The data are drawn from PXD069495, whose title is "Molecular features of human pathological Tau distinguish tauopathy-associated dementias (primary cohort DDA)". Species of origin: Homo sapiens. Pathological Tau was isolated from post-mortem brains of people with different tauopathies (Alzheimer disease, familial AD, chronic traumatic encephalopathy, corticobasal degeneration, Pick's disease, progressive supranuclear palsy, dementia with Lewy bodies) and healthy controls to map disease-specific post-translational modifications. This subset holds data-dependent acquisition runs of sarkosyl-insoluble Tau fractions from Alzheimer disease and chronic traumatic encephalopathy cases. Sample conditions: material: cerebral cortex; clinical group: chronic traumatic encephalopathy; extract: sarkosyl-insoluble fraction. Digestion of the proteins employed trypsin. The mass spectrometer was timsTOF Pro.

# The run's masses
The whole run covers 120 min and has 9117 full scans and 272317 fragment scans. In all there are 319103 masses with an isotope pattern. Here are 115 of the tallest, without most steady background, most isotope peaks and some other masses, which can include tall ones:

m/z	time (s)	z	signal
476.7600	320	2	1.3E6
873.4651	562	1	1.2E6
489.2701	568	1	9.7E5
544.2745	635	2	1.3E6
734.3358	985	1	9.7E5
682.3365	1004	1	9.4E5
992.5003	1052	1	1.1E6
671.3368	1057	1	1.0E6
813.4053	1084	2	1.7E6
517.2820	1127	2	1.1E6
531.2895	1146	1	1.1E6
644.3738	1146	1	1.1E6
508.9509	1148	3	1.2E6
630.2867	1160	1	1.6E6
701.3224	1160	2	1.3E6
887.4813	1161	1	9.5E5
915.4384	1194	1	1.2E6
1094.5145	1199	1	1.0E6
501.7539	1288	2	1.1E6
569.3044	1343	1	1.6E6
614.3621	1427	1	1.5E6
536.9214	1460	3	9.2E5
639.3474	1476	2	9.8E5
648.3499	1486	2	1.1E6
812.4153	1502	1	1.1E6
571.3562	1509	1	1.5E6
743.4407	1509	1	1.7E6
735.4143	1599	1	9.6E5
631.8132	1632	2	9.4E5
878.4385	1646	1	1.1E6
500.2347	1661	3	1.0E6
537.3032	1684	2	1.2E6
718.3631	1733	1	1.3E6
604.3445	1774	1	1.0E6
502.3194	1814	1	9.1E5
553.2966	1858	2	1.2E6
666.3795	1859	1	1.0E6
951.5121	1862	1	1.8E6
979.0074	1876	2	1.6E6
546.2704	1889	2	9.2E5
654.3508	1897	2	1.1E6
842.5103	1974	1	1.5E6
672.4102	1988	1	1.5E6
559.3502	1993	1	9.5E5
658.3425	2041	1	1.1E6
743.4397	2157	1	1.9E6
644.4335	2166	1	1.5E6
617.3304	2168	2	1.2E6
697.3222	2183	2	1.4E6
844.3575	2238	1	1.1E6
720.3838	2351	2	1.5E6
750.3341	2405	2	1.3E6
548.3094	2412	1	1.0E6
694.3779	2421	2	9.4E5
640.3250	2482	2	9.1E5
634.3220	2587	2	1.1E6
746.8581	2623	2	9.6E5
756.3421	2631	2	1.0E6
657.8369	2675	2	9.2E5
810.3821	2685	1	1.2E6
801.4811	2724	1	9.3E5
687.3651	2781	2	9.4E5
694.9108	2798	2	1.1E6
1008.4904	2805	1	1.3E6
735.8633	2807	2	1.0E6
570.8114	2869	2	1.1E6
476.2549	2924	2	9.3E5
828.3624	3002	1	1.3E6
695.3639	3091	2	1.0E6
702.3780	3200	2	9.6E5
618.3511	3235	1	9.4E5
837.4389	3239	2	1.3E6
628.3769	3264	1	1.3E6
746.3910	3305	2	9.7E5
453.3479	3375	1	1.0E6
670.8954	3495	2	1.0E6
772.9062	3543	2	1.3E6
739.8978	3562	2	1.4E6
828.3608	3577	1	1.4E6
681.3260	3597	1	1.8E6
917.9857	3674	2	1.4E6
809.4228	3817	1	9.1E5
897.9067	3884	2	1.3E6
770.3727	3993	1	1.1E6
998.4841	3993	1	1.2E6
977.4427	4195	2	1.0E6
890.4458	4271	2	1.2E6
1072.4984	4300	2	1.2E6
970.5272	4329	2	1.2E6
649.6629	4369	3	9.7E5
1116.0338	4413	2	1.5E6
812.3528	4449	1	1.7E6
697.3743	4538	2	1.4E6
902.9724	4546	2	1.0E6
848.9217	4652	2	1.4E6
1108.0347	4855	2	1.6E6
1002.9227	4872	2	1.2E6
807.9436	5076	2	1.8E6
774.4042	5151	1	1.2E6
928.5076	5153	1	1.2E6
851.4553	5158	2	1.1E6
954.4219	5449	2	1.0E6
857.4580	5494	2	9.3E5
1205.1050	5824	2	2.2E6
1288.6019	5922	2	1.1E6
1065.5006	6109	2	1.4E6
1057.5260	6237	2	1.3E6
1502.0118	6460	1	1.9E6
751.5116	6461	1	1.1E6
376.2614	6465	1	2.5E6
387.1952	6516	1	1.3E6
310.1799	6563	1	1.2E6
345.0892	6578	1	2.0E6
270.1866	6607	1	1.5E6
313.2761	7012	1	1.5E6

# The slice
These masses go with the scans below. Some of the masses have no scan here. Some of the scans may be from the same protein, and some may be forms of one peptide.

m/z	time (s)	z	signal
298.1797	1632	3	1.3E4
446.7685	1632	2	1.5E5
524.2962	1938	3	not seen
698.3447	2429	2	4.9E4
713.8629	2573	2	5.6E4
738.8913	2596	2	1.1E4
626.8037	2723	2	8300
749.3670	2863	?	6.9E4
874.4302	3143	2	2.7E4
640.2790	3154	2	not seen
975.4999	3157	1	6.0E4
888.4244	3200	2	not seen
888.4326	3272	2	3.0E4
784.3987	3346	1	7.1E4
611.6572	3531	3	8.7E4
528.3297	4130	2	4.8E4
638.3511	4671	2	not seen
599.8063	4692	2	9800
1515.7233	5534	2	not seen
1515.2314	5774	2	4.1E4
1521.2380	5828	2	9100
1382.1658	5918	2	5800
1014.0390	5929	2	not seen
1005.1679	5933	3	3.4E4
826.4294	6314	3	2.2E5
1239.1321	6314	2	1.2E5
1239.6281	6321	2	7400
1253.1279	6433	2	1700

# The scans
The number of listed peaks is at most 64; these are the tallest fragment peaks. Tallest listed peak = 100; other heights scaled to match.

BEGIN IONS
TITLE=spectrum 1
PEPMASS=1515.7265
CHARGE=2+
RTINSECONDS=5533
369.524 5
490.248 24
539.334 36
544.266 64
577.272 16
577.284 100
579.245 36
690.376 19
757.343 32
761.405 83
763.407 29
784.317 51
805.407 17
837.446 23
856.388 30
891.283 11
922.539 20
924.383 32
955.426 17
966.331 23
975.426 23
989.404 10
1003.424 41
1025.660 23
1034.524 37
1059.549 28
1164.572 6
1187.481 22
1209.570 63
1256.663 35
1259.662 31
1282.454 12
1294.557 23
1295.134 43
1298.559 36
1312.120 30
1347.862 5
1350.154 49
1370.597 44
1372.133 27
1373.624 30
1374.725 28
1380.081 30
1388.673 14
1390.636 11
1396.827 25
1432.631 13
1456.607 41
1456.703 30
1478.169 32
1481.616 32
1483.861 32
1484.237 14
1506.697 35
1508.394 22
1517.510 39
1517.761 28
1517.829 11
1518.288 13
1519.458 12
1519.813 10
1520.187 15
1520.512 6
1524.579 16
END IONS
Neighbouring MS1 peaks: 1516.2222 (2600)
Possible sequences: no reliable match

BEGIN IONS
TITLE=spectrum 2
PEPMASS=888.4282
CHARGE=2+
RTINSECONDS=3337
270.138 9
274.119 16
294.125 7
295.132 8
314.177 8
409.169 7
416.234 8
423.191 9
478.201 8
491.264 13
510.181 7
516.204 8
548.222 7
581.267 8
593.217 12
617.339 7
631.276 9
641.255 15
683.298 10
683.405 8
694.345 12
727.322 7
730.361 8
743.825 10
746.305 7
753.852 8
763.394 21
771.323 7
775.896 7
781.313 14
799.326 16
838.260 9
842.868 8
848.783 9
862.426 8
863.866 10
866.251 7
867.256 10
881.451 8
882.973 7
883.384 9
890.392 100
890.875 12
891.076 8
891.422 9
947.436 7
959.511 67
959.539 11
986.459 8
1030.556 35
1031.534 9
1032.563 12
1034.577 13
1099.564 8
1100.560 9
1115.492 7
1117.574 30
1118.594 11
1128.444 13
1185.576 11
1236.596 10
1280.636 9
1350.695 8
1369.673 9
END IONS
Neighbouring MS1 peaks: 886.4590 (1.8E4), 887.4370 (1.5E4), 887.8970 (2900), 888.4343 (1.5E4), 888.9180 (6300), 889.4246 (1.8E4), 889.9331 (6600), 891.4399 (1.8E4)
Possible sequences:
- SAYSSYSAPVSSS[Formyl]LSVR (10%)
- SAYSSYSAPVSSSLS[Formyl]VR (10%)
- SAYSSYSAPVSS[Formyl]SLSVR (10%)
- SAYSSYSAPVS[Formyl]SSLSVR (10%)
The site of the modification is ambiguous.
Fragment ions, assuming the first: 409.169 is b4; 478.201 is b5-H2O; 641.255 is b6-H2O; 746.305 is b7; 763.394 is y7; 799.326 is b8-H2O; 959.511 is y9; 1030.556 is y10; 1099.564 is y11-H2O; 1100.560 is y11-NH3; 1117.574 is y11; 1280.636 is y12

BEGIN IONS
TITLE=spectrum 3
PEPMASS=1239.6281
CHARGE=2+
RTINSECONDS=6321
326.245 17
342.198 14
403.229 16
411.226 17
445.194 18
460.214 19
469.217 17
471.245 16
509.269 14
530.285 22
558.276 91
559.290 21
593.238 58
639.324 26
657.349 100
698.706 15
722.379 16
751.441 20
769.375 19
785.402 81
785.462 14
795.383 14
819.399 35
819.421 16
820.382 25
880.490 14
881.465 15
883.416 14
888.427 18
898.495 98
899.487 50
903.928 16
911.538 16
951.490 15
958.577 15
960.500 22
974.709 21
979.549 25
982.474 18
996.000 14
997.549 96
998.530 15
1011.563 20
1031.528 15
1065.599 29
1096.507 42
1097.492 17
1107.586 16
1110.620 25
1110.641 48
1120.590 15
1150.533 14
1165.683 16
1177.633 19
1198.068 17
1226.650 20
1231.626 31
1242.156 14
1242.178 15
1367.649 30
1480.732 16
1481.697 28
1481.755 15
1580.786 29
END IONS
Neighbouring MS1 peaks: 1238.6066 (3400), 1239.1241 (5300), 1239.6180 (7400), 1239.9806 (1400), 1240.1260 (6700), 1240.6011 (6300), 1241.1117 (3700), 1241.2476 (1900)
Possible sequences:
- SEVELVQLVIDGVN[Deamidated]YLIDC[Propionamide]ER (15%)
- SEVELVQLVIDGVNYLIDC[Propionamide]ER via the M+1 peak (15%)
- SEVELVQLVIDGVNYLIDC[Propionamide]ER[Deamidated] (10%)
Fragment ions, assuming the first: 326.245 is int(LVI); 445.194 is b4; 471.245 is int(EVEL); 530.285 is a5; 558.276 is b5; 593.238 is y4; 639.324 is b6-H2O; 657.349 is b6; 785.402 is b7; 819.399 is y6; 880.490 is b8-H2O; 881.465 is b8-NH3; 898.495 is b8; 979.549 is b9-H2O; 982.474 is y7; 997.549 is b9; 1097.492 is y8; 1110.641 is b10; 1481.697 is y12; 1580.786 is y13

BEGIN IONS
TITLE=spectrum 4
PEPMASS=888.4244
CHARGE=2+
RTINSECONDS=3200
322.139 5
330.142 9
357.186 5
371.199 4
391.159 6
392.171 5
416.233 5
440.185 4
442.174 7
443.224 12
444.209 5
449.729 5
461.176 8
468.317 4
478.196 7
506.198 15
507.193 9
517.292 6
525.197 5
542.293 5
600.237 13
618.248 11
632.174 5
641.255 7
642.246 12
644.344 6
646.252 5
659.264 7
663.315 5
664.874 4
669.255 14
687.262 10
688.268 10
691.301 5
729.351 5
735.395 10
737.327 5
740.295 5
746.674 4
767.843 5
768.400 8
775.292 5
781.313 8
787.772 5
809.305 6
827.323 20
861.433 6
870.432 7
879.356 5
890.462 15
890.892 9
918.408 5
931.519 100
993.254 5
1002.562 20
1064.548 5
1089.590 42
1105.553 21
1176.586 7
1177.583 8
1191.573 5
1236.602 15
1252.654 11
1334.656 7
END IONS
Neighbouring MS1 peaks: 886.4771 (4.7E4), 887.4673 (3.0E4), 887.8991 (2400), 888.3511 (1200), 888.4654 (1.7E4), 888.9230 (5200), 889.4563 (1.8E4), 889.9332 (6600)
Possible sequences:
- SAYSS[Formyl]YSAPVSSSLSVR (30%)
- SAYS[Formyl]SYSAPVSSSLSVR (5%)
The site of the modification is ambiguous.
Fragment ions, assuming the first: 322.139 is b3; 391.159 is b4-H2O; 659.264 is a6; 669.255 is b6-H2O; 687.262 is b6; 735.395 is y7; 827.323 is b8-H2O; 931.519 is y9; 1002.562 is y10; 1089.590 is y11; 1252.654 is y12

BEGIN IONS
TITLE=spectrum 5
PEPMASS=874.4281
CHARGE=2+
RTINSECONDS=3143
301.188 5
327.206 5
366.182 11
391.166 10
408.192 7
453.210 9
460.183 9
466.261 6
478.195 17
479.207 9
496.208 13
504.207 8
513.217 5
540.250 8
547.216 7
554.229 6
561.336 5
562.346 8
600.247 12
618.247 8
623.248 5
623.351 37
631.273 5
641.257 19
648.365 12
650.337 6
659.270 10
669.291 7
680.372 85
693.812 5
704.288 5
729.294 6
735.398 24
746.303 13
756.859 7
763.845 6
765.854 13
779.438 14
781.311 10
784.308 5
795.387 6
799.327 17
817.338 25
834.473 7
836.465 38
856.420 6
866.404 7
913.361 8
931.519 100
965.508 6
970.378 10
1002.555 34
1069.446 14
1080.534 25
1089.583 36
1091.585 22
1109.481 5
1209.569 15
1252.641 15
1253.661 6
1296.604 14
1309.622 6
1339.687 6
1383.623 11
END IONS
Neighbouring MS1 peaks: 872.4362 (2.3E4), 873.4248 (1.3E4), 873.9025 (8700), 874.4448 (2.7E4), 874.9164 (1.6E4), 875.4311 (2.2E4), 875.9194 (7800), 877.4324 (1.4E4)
Possible sequences:
- SAYSSYSAPVSSSLSVR (99%)
Fragment ions: 391.166 is b4-H2O; 466.261 is y9^2+; 478.195 is b5-H2O; 496.208 is b5; 561.336 is y5; 631.273 is a6; 641.257 is b6-H2O; 648.365 is y6; 659.270 is b6; 735.398 is y7; 746.303 is b7; 795.387 is y15^2+; 799.327 is b8-H2O; 817.338 is b8; 834.473 is y8; 931.519 is y9; 1002.555 is y10; 1089.583 is y11; 1252.641 is y12; 1339.687 is y13
Probably mixed in: FAFSSEDEGVGPGPAGPK, 2+, precursor 874.92. Ions: 301.188 is y3; 366.182 is b3; 453.210 is b4; 623.351 is y7; 669.291 is b6; 680.372 is y8; 779.438 is y9; 784.308 is b7; 836.465 is y10; 913.361 is b8; 965.508 is y11; 970.378 is b9; 1069.446 is b10; 1080.534 is y12; 1209.569 is y13; 1296.604 is y14

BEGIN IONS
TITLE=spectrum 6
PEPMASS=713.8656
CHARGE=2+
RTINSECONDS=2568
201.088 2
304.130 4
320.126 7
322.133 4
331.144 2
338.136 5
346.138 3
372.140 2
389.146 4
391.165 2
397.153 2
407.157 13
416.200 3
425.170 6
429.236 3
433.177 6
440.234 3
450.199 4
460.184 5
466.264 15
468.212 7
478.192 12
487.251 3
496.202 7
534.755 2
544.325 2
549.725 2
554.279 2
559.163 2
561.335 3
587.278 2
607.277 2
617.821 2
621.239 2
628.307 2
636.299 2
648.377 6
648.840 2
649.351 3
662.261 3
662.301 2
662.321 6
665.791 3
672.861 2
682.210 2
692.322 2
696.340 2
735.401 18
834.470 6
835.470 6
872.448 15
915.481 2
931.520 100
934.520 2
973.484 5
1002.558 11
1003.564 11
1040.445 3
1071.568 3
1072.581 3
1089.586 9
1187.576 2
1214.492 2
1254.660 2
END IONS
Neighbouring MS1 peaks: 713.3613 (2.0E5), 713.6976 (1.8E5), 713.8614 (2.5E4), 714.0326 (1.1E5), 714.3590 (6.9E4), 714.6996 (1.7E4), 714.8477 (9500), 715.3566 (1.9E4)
Against scan 5, this peptide measures about 321.12 Da lighter. Shared peaks include that scan's y5, y6, y7, y8, y9, y9^2+, y10 and y11. Shifted by that mass: scan 5's b6 to 338.136 (b3 here), b7 to 425.170 (b4 here), b8 to 496.202 (b5 here).
Possible sequences:
- SSYSAPVSSSLSVR (99%)
Fragment ions: 320.126 is b3-H2O; 338.136 is b3; 407.157 is b4-H2O; 425.170 is b4; 466.264 is y9^2+; 468.212 is a5; 478.192 is b5-H2O; 496.202 is b5; 561.335 is y5; 617.821 is y12-H2O^2+; 648.377 is y6; 692.322 is b7; 735.401 is y7; 834.470 is y8; 931.520 is y9; 1002.558 is y10; 1003.564 is y10 M+1; 1071.568 is y11-H2O; 1072.581 is y11-NH3; 1089.586 is y11

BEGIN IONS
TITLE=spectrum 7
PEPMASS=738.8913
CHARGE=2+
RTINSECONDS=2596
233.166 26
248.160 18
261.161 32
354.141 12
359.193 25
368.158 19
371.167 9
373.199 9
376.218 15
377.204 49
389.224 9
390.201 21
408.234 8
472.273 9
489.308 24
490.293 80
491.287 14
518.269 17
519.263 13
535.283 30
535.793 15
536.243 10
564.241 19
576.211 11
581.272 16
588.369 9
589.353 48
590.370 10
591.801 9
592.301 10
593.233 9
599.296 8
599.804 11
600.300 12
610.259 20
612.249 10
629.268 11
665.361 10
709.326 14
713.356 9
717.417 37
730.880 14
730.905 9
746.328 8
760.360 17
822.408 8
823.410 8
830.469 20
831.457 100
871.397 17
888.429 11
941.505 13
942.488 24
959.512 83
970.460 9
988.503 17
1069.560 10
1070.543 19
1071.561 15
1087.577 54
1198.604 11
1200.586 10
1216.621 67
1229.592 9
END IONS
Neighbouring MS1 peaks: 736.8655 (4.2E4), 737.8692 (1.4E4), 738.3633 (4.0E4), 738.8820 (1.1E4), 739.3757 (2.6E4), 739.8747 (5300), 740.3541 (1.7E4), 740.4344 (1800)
Possible sequences:
- FLEQQNQVLETK (99%)
Fragment ions: 233.166 is a2; 248.160 is y2; 261.161 is b2; 359.193 is y3-H2O; 371.167 is int(QQN); 377.204 is y3; 390.201 is b3; 472.273 is y4-H2O; 490.293 is y4; 518.269 is b4; 535.283 is y9-H2O^2+; 589.353 is y5; 599.804 is y10-H2O^2+; 600.300 is y10-NH3^2+; 665.361 is y11^2+; 717.417 is y6; 760.360 is b6; 831.457 is y7; 871.397 is b7-NH3; 888.429 is b7; 941.505 is y8-H2O; 942.488 is y8-NH3; 959.512 is y8; 970.460 is b8-NH3; 1069.560 is y9-H2O; 1070.543 is y9-NH3; 1087.577 is y9; 1198.604 is y10-H2O; 1216.621 is y10; 1229.592 is b10

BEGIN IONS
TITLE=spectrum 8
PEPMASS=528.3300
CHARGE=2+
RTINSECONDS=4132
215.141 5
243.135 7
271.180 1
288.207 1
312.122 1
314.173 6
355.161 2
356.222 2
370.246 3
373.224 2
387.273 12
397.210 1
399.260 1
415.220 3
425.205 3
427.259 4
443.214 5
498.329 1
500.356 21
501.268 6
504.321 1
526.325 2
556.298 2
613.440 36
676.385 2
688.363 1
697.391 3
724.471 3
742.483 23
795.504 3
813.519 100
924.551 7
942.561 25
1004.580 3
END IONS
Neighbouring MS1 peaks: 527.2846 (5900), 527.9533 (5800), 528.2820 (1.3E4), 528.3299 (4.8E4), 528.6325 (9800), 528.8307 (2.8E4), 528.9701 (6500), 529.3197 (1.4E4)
Possible sequences:
- LEAELLVLR (99%)
Fragment ions: 215.141 is a2; 243.135 is b2; 271.180 is y2-NH3; 288.207 is y2; 314.173 is b3; 356.222 is int(ELL); 370.246 is y3-NH3; 387.273 is y3; 415.220 is a4; 425.205 is b4-H2O; 427.259 is int(AELL); 443.214 is b4; 500.356 is y4; 556.298 is b5; 613.440 is y5; 724.471 is y6-H2O; 742.483 is y6; 795.504 is y7-H2O; 813.519 is y7; 924.551 is y8-H2O; 942.561 is y8

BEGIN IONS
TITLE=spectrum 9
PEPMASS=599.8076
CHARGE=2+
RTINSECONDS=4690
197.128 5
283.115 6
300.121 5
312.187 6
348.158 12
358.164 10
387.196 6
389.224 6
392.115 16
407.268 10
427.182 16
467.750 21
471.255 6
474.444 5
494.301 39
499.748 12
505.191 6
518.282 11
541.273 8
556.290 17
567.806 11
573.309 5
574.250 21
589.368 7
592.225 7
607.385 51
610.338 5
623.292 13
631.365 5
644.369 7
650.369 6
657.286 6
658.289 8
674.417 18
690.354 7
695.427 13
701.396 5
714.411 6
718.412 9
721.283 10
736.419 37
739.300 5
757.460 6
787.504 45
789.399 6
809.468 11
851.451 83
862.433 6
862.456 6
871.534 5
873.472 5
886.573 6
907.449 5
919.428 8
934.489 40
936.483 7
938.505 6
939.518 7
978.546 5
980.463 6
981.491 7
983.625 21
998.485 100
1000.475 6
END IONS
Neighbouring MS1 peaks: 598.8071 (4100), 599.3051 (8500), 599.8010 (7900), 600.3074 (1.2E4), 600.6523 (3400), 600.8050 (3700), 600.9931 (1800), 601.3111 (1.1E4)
Possible sequences:
- SLM[Oxidation]DEISFLK (99%)
Fragment ions: 348.158 is b3; 358.164 is int(DEI); 392.115 is int(M[Oxidation]DE); 407.268 is y3; 467.750 is y8-CH4SO^2+; 494.301 is y4; 499.748 is y8^2+; 556.290 is y9^2+; 567.806 is precursor-CH4SO^2+; 589.368 is y5-H2O; 592.225 is b5; 607.385 is y5; 718.412 is y6-H2O; 736.419 is y6; 851.451 is y7; 934.489 is y8-CH4SO; 980.463 is y8-H2O; 998.485 is y8

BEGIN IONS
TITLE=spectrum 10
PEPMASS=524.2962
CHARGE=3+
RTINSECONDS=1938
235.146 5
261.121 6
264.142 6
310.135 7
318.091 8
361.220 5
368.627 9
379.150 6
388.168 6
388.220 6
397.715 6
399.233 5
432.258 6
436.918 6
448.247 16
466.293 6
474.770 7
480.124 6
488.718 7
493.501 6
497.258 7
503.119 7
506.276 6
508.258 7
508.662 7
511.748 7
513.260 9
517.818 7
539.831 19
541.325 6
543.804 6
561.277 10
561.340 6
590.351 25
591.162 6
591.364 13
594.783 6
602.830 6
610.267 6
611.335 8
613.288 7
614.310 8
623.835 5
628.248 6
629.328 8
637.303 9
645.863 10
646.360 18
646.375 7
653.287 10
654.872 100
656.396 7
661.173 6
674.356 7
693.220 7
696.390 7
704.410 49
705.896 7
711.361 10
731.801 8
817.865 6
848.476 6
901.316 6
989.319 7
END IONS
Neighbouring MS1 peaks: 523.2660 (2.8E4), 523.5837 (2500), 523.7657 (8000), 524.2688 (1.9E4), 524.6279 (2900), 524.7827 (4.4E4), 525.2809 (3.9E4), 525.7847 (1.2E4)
Possible sequences:
- YVETPR[Dimethyl]VHISSVR (85%)
Fragment ions: 235.146 is a2; 361.220 is y3; 399.233 is y7^2+; 436.918 is y11^3+; 448.247 is y4; 497.258 is b8-NH3^2+; 539.831 is y9^2+; 561.340 is y5; 590.351 is y10^2+; 645.863 is y11-H2O^2+; 646.360 is y11-NH3^2+; 654.872 is y11^2+; 704.410 is y12^2+

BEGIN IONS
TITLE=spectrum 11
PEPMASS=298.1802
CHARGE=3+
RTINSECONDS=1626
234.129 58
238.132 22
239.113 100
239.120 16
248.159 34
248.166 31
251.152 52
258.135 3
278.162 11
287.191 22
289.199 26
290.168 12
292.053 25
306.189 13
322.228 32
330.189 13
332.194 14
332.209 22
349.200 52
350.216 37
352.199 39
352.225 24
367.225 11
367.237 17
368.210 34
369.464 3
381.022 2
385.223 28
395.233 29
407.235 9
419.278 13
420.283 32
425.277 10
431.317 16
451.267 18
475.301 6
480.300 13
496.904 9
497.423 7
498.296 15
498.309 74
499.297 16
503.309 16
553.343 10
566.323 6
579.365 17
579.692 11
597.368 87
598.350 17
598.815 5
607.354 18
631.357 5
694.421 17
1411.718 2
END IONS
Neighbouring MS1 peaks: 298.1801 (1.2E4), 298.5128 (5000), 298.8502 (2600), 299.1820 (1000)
Possible sequences:
- PTPVIHTK (98%)
Fragment ions: 248.159 is y2; 352.199 is int(IHT); 367.237 is a4; 385.223 is y3; 395.233 is b4; 451.267 is int(VIHT); 480.300 is y4-H2O; 498.309 is y4; 579.365 is y5-H2O; 597.368 is y5; 694.421 is y6

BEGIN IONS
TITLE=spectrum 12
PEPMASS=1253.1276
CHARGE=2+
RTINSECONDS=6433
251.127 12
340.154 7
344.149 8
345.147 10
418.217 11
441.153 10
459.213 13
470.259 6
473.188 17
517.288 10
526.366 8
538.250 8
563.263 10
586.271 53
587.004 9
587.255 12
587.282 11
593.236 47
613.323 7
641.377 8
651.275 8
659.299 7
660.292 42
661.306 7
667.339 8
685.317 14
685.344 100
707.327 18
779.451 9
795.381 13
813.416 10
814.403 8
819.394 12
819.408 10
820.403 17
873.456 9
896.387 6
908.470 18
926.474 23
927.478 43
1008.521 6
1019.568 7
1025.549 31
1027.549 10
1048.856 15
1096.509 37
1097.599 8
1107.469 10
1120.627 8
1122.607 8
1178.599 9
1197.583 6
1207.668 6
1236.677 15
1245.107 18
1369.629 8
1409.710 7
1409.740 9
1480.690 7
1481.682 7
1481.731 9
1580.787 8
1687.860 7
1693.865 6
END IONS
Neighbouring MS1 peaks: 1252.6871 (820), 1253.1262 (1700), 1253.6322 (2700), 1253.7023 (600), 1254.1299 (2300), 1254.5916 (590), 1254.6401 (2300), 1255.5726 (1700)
Possible sequences:
- [Formyl]-SEVELVQLVIDGVNYLIDC[Propionamide]ER (35%)
Fragment ions: 344.149 is b3; 470.259 is int(ELVQ); 473.188 is b4; 586.271 is b5; 593.236 is y4; 667.339 is b6-H2O; 685.344 is b6; 795.381 is b7-H2O; 819.408 is y6; 908.470 is b8-H2O; 926.474 is b8; 1008.521 is b9-NH3; 1025.549 is b9; 1096.509 is y8; 1120.627 is b10-H2O; 1409.740 is b13; 1480.690 is y12; 1481.682 is y12 M+1

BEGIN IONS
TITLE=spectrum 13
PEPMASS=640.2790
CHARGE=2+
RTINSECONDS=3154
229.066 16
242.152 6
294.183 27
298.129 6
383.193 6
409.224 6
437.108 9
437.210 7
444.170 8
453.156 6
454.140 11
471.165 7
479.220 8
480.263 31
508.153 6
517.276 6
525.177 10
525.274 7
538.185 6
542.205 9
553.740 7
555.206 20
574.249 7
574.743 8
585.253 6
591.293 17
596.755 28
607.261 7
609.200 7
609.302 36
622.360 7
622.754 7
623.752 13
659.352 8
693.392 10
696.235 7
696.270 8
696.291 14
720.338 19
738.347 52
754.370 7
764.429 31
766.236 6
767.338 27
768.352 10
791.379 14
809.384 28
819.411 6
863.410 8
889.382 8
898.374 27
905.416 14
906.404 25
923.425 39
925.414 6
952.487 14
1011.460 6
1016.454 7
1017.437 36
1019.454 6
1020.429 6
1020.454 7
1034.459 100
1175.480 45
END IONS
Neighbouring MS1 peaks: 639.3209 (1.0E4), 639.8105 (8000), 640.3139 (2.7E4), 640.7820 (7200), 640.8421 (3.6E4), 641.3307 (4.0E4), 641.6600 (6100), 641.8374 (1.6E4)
Possible sequences:
- NMQ[Ammonia-loss]NAEEWFK (65%)
- NMQN[Ammonia-loss]AEEWFK (10%)
The site of the modification is ambiguous.
Fragment ions, assuming the first: 229.066 is b2-NH3; 294.183 is y2; 444.170 is int(NAEE); 453.156 is b4-H2O; 454.140 is b4-NH3; 471.165 is b4; 480.263 is y3; 525.177 is b5-NH3; 542.205 is b5; 574.249 is y9-H2O^2+; 574.743 is y9-NH3^2+; 591.293 is y4-H2O; 609.302 is y4; 720.338 is y5-H2O; 738.347 is y5; 791.379 is y6-H2O; 809.384 is y6; 905.416 is y7-H2O; 906.404 is y7-NH3; 923.425 is y7; 1016.454 is y8-H2O; 1017.437 is y8-NH3; 1034.459 is y8

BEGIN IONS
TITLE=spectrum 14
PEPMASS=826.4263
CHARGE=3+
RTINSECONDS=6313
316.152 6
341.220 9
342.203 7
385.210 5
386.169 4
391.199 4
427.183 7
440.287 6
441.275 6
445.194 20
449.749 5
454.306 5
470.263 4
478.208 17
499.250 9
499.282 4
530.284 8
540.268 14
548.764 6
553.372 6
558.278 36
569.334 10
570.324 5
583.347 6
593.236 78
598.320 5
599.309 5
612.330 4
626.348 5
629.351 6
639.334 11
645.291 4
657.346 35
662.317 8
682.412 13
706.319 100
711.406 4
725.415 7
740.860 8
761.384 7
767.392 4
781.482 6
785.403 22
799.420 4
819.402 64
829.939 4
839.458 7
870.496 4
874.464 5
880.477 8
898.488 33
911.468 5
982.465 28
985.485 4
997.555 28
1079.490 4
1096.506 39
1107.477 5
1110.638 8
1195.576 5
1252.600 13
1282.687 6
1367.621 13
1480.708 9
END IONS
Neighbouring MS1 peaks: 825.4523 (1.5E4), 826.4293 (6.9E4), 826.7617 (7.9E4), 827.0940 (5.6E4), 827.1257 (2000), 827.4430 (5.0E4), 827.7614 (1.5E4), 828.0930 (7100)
Possible sequences:
- SEVELVQLVIDGVNYLIDC[Propionamide]ER (99%)
Fragment ions: 316.152 is b3; 341.220 is int(LVQ); 342.203 is int(VEL); 385.210 is int(VIDG); 386.169 is int(DGVN); 391.199 is int(NYL); 427.183 is b4-H2O; 440.287 is int(VQLV); 445.194 is b4; 454.306 is int(LVQL); 470.263 is int(ELVQ); 478.208 is y3; 530.284 is a5; 540.268 is b5-H2O; 548.764 is y8^2+; 558.278 is b5; 593.236 is y4; 629.351 is a6; 639.334 is b6-H2O; 657.346 is b6; 706.319 is y5; 740.860 is y12^2+; 767.392 is b7-H2O; 785.403 is b7; 819.402 is y6; 870.496 is a8; 880.477 is b8-H2O; 898.488 is b8; 982.465 is y7; 997.555 is b9; 1079.490 is y8-NH3; 1096.506 is y8; 1110.638 is b10; 1195.576 is y9; 1252.600 is y10; 1282.687 is b12; 1367.621 is y11; 1480.708 is y12

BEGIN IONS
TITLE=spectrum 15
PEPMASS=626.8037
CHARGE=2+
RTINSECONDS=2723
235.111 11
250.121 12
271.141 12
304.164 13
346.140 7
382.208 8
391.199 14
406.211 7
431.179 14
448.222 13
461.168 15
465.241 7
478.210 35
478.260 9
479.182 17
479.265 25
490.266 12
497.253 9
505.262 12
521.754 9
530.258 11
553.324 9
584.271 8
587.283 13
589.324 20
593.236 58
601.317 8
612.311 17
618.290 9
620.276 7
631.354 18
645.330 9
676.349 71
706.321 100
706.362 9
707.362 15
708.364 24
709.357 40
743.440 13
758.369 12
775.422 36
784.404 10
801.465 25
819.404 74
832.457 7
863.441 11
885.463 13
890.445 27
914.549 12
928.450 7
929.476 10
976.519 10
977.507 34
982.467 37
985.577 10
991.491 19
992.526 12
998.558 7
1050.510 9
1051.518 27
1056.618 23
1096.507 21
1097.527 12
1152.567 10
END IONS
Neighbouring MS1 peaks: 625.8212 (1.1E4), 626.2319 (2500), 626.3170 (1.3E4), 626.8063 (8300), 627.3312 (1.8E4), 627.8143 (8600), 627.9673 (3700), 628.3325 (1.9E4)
Relative to scan 14, the neutral mass is about 1224.66 Da lighter. The peaks in common include scan 14's y3, y4, y5, y6, y7 and y8.
Possible sequences:
- GVNYLIDC[Propionamide]ER (99%)
Fragment ions: 271.141 is b3; 304.164 is y2; 391.199 is int(NYL); 478.210 is y3; 490.266 is int(VNYL); 530.258 is b5-NH3; 593.236 is y4; 618.290 is precursor-NH3^2+; 706.321 is y5; 758.369 is b7-NH3; 819.404 is y6; 982.467 is y7; 1096.507 is y8

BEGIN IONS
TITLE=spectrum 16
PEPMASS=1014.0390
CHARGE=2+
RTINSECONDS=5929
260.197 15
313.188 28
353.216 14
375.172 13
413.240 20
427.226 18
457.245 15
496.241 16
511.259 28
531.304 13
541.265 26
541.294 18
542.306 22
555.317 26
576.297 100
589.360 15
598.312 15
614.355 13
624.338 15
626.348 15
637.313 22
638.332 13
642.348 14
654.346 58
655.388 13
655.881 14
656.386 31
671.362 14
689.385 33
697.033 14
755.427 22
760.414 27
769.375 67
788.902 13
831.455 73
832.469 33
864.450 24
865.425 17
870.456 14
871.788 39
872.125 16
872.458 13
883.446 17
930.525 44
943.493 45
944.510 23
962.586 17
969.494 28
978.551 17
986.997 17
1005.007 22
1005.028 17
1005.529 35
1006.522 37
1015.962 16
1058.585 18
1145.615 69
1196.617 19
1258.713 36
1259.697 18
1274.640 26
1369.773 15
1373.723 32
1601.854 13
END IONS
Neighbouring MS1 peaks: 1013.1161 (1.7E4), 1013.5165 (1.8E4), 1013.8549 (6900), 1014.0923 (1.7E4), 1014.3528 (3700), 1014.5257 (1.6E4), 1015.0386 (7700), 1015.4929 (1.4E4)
Possible sequences:
- PSLENLDLSQVAAISNDLK (99%)
Fragment ions: 260.197 is y2; 427.226 is b4; 457.245 is y9-NH3^2+; 541.265 is b5; 576.297 is y5; 626.348 is a6; 637.313 is b6-NH3; 654.346 is b6; 671.362 is y6-H2O; 689.385 is y6; 760.414 is y7; 769.375 is b7; 831.455 is y8; 864.450 is b8-H2O; 865.425 is b8-NH3; 930.525 is y9; 969.494 is b9; 1005.028 is precursor-H2O^2+; 1005.529 is precursor-NH3^2+; 1058.585 is y10; 1145.615 is y11; 1196.617 is b11; 1258.713 is y12; 1373.723 is y13

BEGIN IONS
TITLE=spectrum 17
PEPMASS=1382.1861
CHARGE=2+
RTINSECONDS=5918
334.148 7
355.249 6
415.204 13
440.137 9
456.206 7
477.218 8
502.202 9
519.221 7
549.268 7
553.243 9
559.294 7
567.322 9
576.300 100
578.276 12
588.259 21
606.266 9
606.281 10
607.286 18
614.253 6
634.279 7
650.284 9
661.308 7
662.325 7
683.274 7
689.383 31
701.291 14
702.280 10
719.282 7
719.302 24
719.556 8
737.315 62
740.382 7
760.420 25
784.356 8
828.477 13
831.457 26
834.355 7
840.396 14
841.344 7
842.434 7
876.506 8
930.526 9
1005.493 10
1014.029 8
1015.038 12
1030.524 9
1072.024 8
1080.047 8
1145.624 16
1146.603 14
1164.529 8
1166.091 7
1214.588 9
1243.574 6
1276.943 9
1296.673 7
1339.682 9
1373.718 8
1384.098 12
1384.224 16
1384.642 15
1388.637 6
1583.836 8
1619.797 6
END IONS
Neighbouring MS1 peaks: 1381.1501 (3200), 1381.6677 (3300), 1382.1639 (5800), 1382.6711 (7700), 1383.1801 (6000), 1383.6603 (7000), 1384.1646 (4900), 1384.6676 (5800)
Compared with scan 16, the neutral mass is about 736.29 Da heavier. The peaks in common include that scan's y5, y6, y7, y8, y9, y11 and y13.
Possible sequences:
- SSSSGSLMPSLENLDLSQVAAISNDLK (90%)
Fragment ions: 576.300 is y5; 578.276 is a7; 588.259 is b7-H2O; 606.266 is b7; 689.383 is y6; 719.302 is b8-H2O; 737.315 is b8; 760.420 is y7; 831.457 is y8; 834.355 is b9; 930.526 is y9; 1014.029 is y19^2+; 1145.624 is y11; 1373.718 is y13; 1583.836 is y15-NH3

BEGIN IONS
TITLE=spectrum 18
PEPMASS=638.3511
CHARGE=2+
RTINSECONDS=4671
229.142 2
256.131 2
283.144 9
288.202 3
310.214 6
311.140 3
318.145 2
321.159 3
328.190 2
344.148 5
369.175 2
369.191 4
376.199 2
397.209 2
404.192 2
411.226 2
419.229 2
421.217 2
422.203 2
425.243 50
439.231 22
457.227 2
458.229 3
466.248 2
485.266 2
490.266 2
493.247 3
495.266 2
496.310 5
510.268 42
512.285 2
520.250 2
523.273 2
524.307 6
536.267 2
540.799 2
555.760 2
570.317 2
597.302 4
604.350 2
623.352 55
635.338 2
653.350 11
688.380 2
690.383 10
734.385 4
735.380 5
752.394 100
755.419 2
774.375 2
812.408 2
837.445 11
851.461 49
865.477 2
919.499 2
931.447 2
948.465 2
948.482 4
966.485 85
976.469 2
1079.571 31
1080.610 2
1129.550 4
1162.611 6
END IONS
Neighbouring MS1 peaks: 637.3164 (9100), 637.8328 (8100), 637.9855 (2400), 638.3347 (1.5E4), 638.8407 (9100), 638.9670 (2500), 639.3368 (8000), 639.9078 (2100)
Possible sequences:
- LS[Dehydrated]LDIEIATYR (50%)
- LSLD[Dehydrated]IEIATYR (35%)
The site of the modification is ambiguous.
Fragment ions, assuming the first: 321.159 is y2-NH3; 411.226 is b4; 421.217 is y3-H2O; 422.203 is y3-NH3; 439.231 is y3; 493.247 is y4-NH3; 496.310 is a5; 510.268 is y4; 524.307 is b5; 623.352 is y5; 635.338 is b6-H2O; 653.350 is b6; 734.385 is y6-H2O; 752.394 is y6; 865.477 is y7; 1162.611 is y10

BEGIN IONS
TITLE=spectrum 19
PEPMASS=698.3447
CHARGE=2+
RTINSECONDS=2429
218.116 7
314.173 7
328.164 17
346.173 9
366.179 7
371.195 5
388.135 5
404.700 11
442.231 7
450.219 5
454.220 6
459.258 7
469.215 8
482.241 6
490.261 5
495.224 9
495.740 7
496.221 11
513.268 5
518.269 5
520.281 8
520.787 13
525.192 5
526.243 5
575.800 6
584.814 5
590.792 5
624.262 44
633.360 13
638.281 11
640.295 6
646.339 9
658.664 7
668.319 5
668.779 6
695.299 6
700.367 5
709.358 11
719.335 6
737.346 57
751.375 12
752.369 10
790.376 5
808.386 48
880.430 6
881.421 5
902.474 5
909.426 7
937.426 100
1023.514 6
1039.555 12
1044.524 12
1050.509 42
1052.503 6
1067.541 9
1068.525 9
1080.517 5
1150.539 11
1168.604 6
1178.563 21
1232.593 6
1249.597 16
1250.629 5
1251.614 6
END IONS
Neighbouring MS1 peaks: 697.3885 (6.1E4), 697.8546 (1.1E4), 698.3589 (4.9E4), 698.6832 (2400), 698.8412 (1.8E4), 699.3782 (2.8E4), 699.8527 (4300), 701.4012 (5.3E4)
Possible sequences:
- VHEEEIAELQAQ (99%)
Fragment ions: 218.116 is y2; 314.173 is int(EIA); 328.164 is y3-H2O; 346.173 is y3; 366.179 is b3; 371.195 is int(ELQ); 388.135 is int(EEE); 404.700 is b7^2+; 442.231 is y4-NH3; 459.258 is y4; 469.215 is b8^2+; 495.224 is b4; 525.192 is int(HEEE); 624.262 is b5; 640.295 is y11-NH3^2+; 709.358 is a6; 719.335 is b6-H2O; 737.346 is b6; 790.376 is b7-H2O; 808.386 is b7; 909.426 is a8; 937.426 is b8; 1050.509 is b9; 1178.563 is b10; 1232.593 is b11-NH3; 1249.597 is b11

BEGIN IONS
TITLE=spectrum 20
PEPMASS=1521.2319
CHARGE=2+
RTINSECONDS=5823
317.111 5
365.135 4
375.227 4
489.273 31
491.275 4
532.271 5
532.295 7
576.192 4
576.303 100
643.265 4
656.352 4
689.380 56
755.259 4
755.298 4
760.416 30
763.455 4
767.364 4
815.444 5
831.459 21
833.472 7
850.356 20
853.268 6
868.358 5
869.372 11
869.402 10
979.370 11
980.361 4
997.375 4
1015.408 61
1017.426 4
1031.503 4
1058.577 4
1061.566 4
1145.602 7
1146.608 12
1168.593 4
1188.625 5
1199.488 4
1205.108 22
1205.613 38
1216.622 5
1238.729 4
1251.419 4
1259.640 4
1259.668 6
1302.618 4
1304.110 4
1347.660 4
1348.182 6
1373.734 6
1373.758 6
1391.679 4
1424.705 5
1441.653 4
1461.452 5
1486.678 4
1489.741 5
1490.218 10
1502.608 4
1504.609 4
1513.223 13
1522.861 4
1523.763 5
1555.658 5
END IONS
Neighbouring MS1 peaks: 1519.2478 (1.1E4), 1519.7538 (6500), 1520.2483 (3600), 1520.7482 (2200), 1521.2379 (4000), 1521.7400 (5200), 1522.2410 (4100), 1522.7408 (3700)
Possible sequences: unidentified

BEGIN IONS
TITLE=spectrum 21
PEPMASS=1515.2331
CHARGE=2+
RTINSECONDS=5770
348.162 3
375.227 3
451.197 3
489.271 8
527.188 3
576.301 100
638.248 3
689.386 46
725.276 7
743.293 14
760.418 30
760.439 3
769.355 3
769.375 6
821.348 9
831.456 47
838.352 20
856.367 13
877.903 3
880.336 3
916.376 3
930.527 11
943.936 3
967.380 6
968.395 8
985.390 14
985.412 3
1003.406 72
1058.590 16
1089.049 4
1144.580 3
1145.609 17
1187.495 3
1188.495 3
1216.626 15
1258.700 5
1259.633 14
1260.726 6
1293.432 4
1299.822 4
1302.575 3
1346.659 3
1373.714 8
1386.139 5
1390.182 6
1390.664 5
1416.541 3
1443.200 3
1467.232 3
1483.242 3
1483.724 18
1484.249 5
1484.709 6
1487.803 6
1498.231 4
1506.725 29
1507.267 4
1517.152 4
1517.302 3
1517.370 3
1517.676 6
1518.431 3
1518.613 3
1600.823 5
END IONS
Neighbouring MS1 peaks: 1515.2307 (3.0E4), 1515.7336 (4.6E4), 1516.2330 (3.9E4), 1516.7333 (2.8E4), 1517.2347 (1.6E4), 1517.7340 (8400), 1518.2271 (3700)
Relative to scan 17, this peptide measures about 266.09 Da heavier. Recurring here: scan 17's y5, y6, y7, y8, y9, y11 and y13. Moved by the same mass: scan 17's b8 to 1003.406 (b10 here).
Possible sequences:
- SYSSSSGSLM[Oxidation]PSLENLDLSQVAAISNDLK (99%)
Fragment ions: 348.162 is int(SLM[Oxidation]); 375.227 is y3; 489.271 is y4; 576.301 is y5; 638.248 is b7-H2O; 689.386 is y6; 725.276 is b8-H2O; 743.293 is b8; 760.418 is y7; 831.456 is y8; 838.352 is b9-H2O; 856.367 is b9; 930.527 is y9; 985.390 is b10-H2O; 1003.406 is b10; 1058.590 is y10; 1145.609 is y11; 1187.495 is b12; 1188.495 is b12 M+1; 1258.700 is y12; 1259.633 is y24^2+; 1346.659 is y26^2+; 1373.714 is y13; 1390.182 is y27^2+; 1483.242 is precursor-CH4SO^2+; 1506.725 is precursor-NH3^2+; 1600.823 is y15

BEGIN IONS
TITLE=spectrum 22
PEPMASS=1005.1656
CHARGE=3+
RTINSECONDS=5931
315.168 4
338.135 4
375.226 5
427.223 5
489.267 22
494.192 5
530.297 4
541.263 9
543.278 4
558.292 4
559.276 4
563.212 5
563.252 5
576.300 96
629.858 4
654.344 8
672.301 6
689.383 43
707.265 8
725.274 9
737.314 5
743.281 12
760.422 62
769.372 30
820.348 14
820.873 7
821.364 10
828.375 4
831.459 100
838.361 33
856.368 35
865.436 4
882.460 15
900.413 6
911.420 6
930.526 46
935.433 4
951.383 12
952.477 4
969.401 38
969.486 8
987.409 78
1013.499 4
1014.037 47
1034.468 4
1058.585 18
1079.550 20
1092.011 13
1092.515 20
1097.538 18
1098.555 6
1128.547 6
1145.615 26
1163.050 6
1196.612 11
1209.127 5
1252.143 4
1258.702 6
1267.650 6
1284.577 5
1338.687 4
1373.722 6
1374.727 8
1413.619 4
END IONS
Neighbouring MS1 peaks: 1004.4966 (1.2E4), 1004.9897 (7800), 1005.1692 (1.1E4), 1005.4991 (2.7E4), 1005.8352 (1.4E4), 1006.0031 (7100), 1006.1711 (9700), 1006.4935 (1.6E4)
Relative to scan 21, this peptide measures about 15.98 Da lighter. The peaks in common include scan 21's y6, y7, y8, y9, y10, y11, y12 and y13. Moved by the same mass: that scan's b10 to 987.409.
Possible sequences:
- SYSSSSGSLMPSLENLDLSQVAAISNDLK (99%)
Fragment ions: 315.168 is int(SQV); 338.135 is b3; 375.226 is y3; 489.267 is y4; 494.192 is b5-H2O; 541.263 is int(PSLEN); 558.292 is y5-H2O; 559.276 is y5-NH3; 576.300 is y5; 629.858 is y12^2+; 654.344 is int(PSLENL); 689.383 is y6; 725.274 is b8-H2O; 743.281 is b8; 760.422 is y7; 828.375 is a9; 831.459 is y8; 838.361 is b9-H2O; 856.368 is b9; 930.526 is y9; 969.401 is b10-H2O; 987.409 is b10; 1014.037 is y19^2+; 1058.585 is y10; 1079.550 is y20^2+; 1145.615 is y11; 1258.702 is y12; 1284.577 is b13; 1373.722 is y13; 1374.727 is y13 M+1; 1413.619 is b14

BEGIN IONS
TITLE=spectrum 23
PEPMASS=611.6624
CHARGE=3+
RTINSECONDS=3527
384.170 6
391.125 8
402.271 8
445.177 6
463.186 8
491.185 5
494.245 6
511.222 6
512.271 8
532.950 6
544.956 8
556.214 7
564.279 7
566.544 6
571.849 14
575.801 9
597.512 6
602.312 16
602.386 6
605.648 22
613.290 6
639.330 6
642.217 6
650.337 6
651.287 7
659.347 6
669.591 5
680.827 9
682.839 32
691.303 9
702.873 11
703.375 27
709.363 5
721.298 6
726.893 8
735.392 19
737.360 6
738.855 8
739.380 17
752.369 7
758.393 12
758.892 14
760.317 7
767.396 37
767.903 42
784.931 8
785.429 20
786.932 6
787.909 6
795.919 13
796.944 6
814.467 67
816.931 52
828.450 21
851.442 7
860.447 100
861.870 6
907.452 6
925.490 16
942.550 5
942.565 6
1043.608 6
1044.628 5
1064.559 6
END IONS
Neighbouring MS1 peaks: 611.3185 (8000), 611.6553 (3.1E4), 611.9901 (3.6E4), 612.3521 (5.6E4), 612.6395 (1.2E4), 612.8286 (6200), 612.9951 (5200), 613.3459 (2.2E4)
Possible sequences:
- ISVEM[Oxidation]DVTKPDLSAALK (99%)
Fragment ions: 402.271 is y4; 463.186 is int(SVEM[Oxidation]); 491.185 is int(VEM[Oxidation]D); 512.271 is b5-CH4SO; 544.956 is y15^3+; 571.849 is y11^2+; 602.386 is y6; 691.303 is b6; 702.873 is y13^2+; 735.392 is y14-CH4SO^2+; 758.393 is y14-H2O^2+; 758.892 is y14-NH3^2+; 767.396 is y14^2+; 767.903 is y14^2+ M+1; 784.931 is y15-CH4SO^2+; 814.467 is y8; 816.931 is y15^2+; 828.450 is y16-CH4SO^2+; 851.442 is y16-H2O^2+; 860.447 is y16^2+; 942.565 is y9; 1043.608 is y10

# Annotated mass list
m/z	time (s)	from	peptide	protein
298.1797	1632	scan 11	PTPVIHTK	CKMT1A
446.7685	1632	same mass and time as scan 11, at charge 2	PTPVIHTK	CKMT1A
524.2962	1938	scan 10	YVETPR[Dimethyl]VHISSVR	NEFL
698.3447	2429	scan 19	VHEEEIAELQAQ	NEFL
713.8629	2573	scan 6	SSYSAPVSSSLSVR	NEFL
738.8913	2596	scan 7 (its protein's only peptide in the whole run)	FLEQQNQVLETK	KRT73 (or a close relative), a contaminant (rests on one peptide)
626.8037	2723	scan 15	GVNYLIDC[Propionamide]ER	CKMT1A
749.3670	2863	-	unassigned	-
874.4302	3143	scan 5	SAYSSYSAPVSSSLSVR	NEFL
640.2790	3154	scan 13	NMQ[Ammonia-loss]NAEEWFK (uncertain)	NEFL, if the peptide is right
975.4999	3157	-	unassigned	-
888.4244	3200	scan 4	SAYSS[Formyl]YSAPVSSSLSVR (only a guess)	NEFL, if the peptide is right
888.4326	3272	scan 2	SAYSSYSAPVSSS[Formyl]LSVR (only a guess)	NEFL, if the peptide is right
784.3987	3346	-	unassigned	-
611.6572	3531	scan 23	ISVEM[Oxidation]DVTKPDLSAALK	NEFL
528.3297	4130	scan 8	LEAELLVLR	NEFL
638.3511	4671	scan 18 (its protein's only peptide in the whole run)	LS[Dehydrated]LDIEIATYR (site uncertain)	KRT73 (or a close relative), a contaminant (rests on one peptide)
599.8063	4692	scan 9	SLM[Oxidation]DEISFLK	NEFL
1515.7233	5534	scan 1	unassigned	-
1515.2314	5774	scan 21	SYSSSSGSLM[Oxidation]PSLENLDLSQVAAISNDLK	NEFL
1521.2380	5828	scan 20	unassigned	-
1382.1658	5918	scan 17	SSSSGSLMPSLENLDLSQVAAISNDLK	NEFL
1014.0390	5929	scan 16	PSLENLDLSQVAAISNDLK	NEFL
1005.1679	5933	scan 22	SYSSSSGSLMPSLENLDLSQVAAISNDLK	NEFL
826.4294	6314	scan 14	SEVELVQLVIDGVNYLIDC[Propionamide]ER	CKMT1A
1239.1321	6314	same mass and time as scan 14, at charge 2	SEVELVQLVIDGVNYLIDC[Propionamide]ER	CKMT1A
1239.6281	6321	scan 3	SEVELVQLVIDGVN[Deamidated]YLIDC[Propionamide]ER (only a guess)	CKMT1A, if the peptide is right
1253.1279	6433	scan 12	[Formyl]-SEVELVQLVIDGVNYLIDC[Propionamide]ER (only a guess)	CKMT1A, if the peptide is right

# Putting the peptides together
- Scans 5, 6, 8, 9, 10, 16, 17, 19, 21, 22 and 23: 10 peptides of Neurofilament light polypeptide (NEFL, P07196). These scans cover residues 18-30, 38-54, 56-84, 118-126, 215-224, 226-237 and 243-259 of its 543 residues. Scans 2, 4 and 13 may belong here too.
- Scans 7 and 18: 2 peptides of Keratin, type II cytoskeletal 73 (KRT73, Q86Y46), a common contaminant. These scans cover residues 152-163 and 425-435 of its 540 residues. 1 of the peptides could also come from a close relative.
- Scans 11, 14 and 15: 3 peptides of Creatine kinase U-type, mitochondrial (CKMT1A, P12532). These scans cover residues 378-398 and 409-416 of its 417 residues. Scans 3 and 12 may belong here too.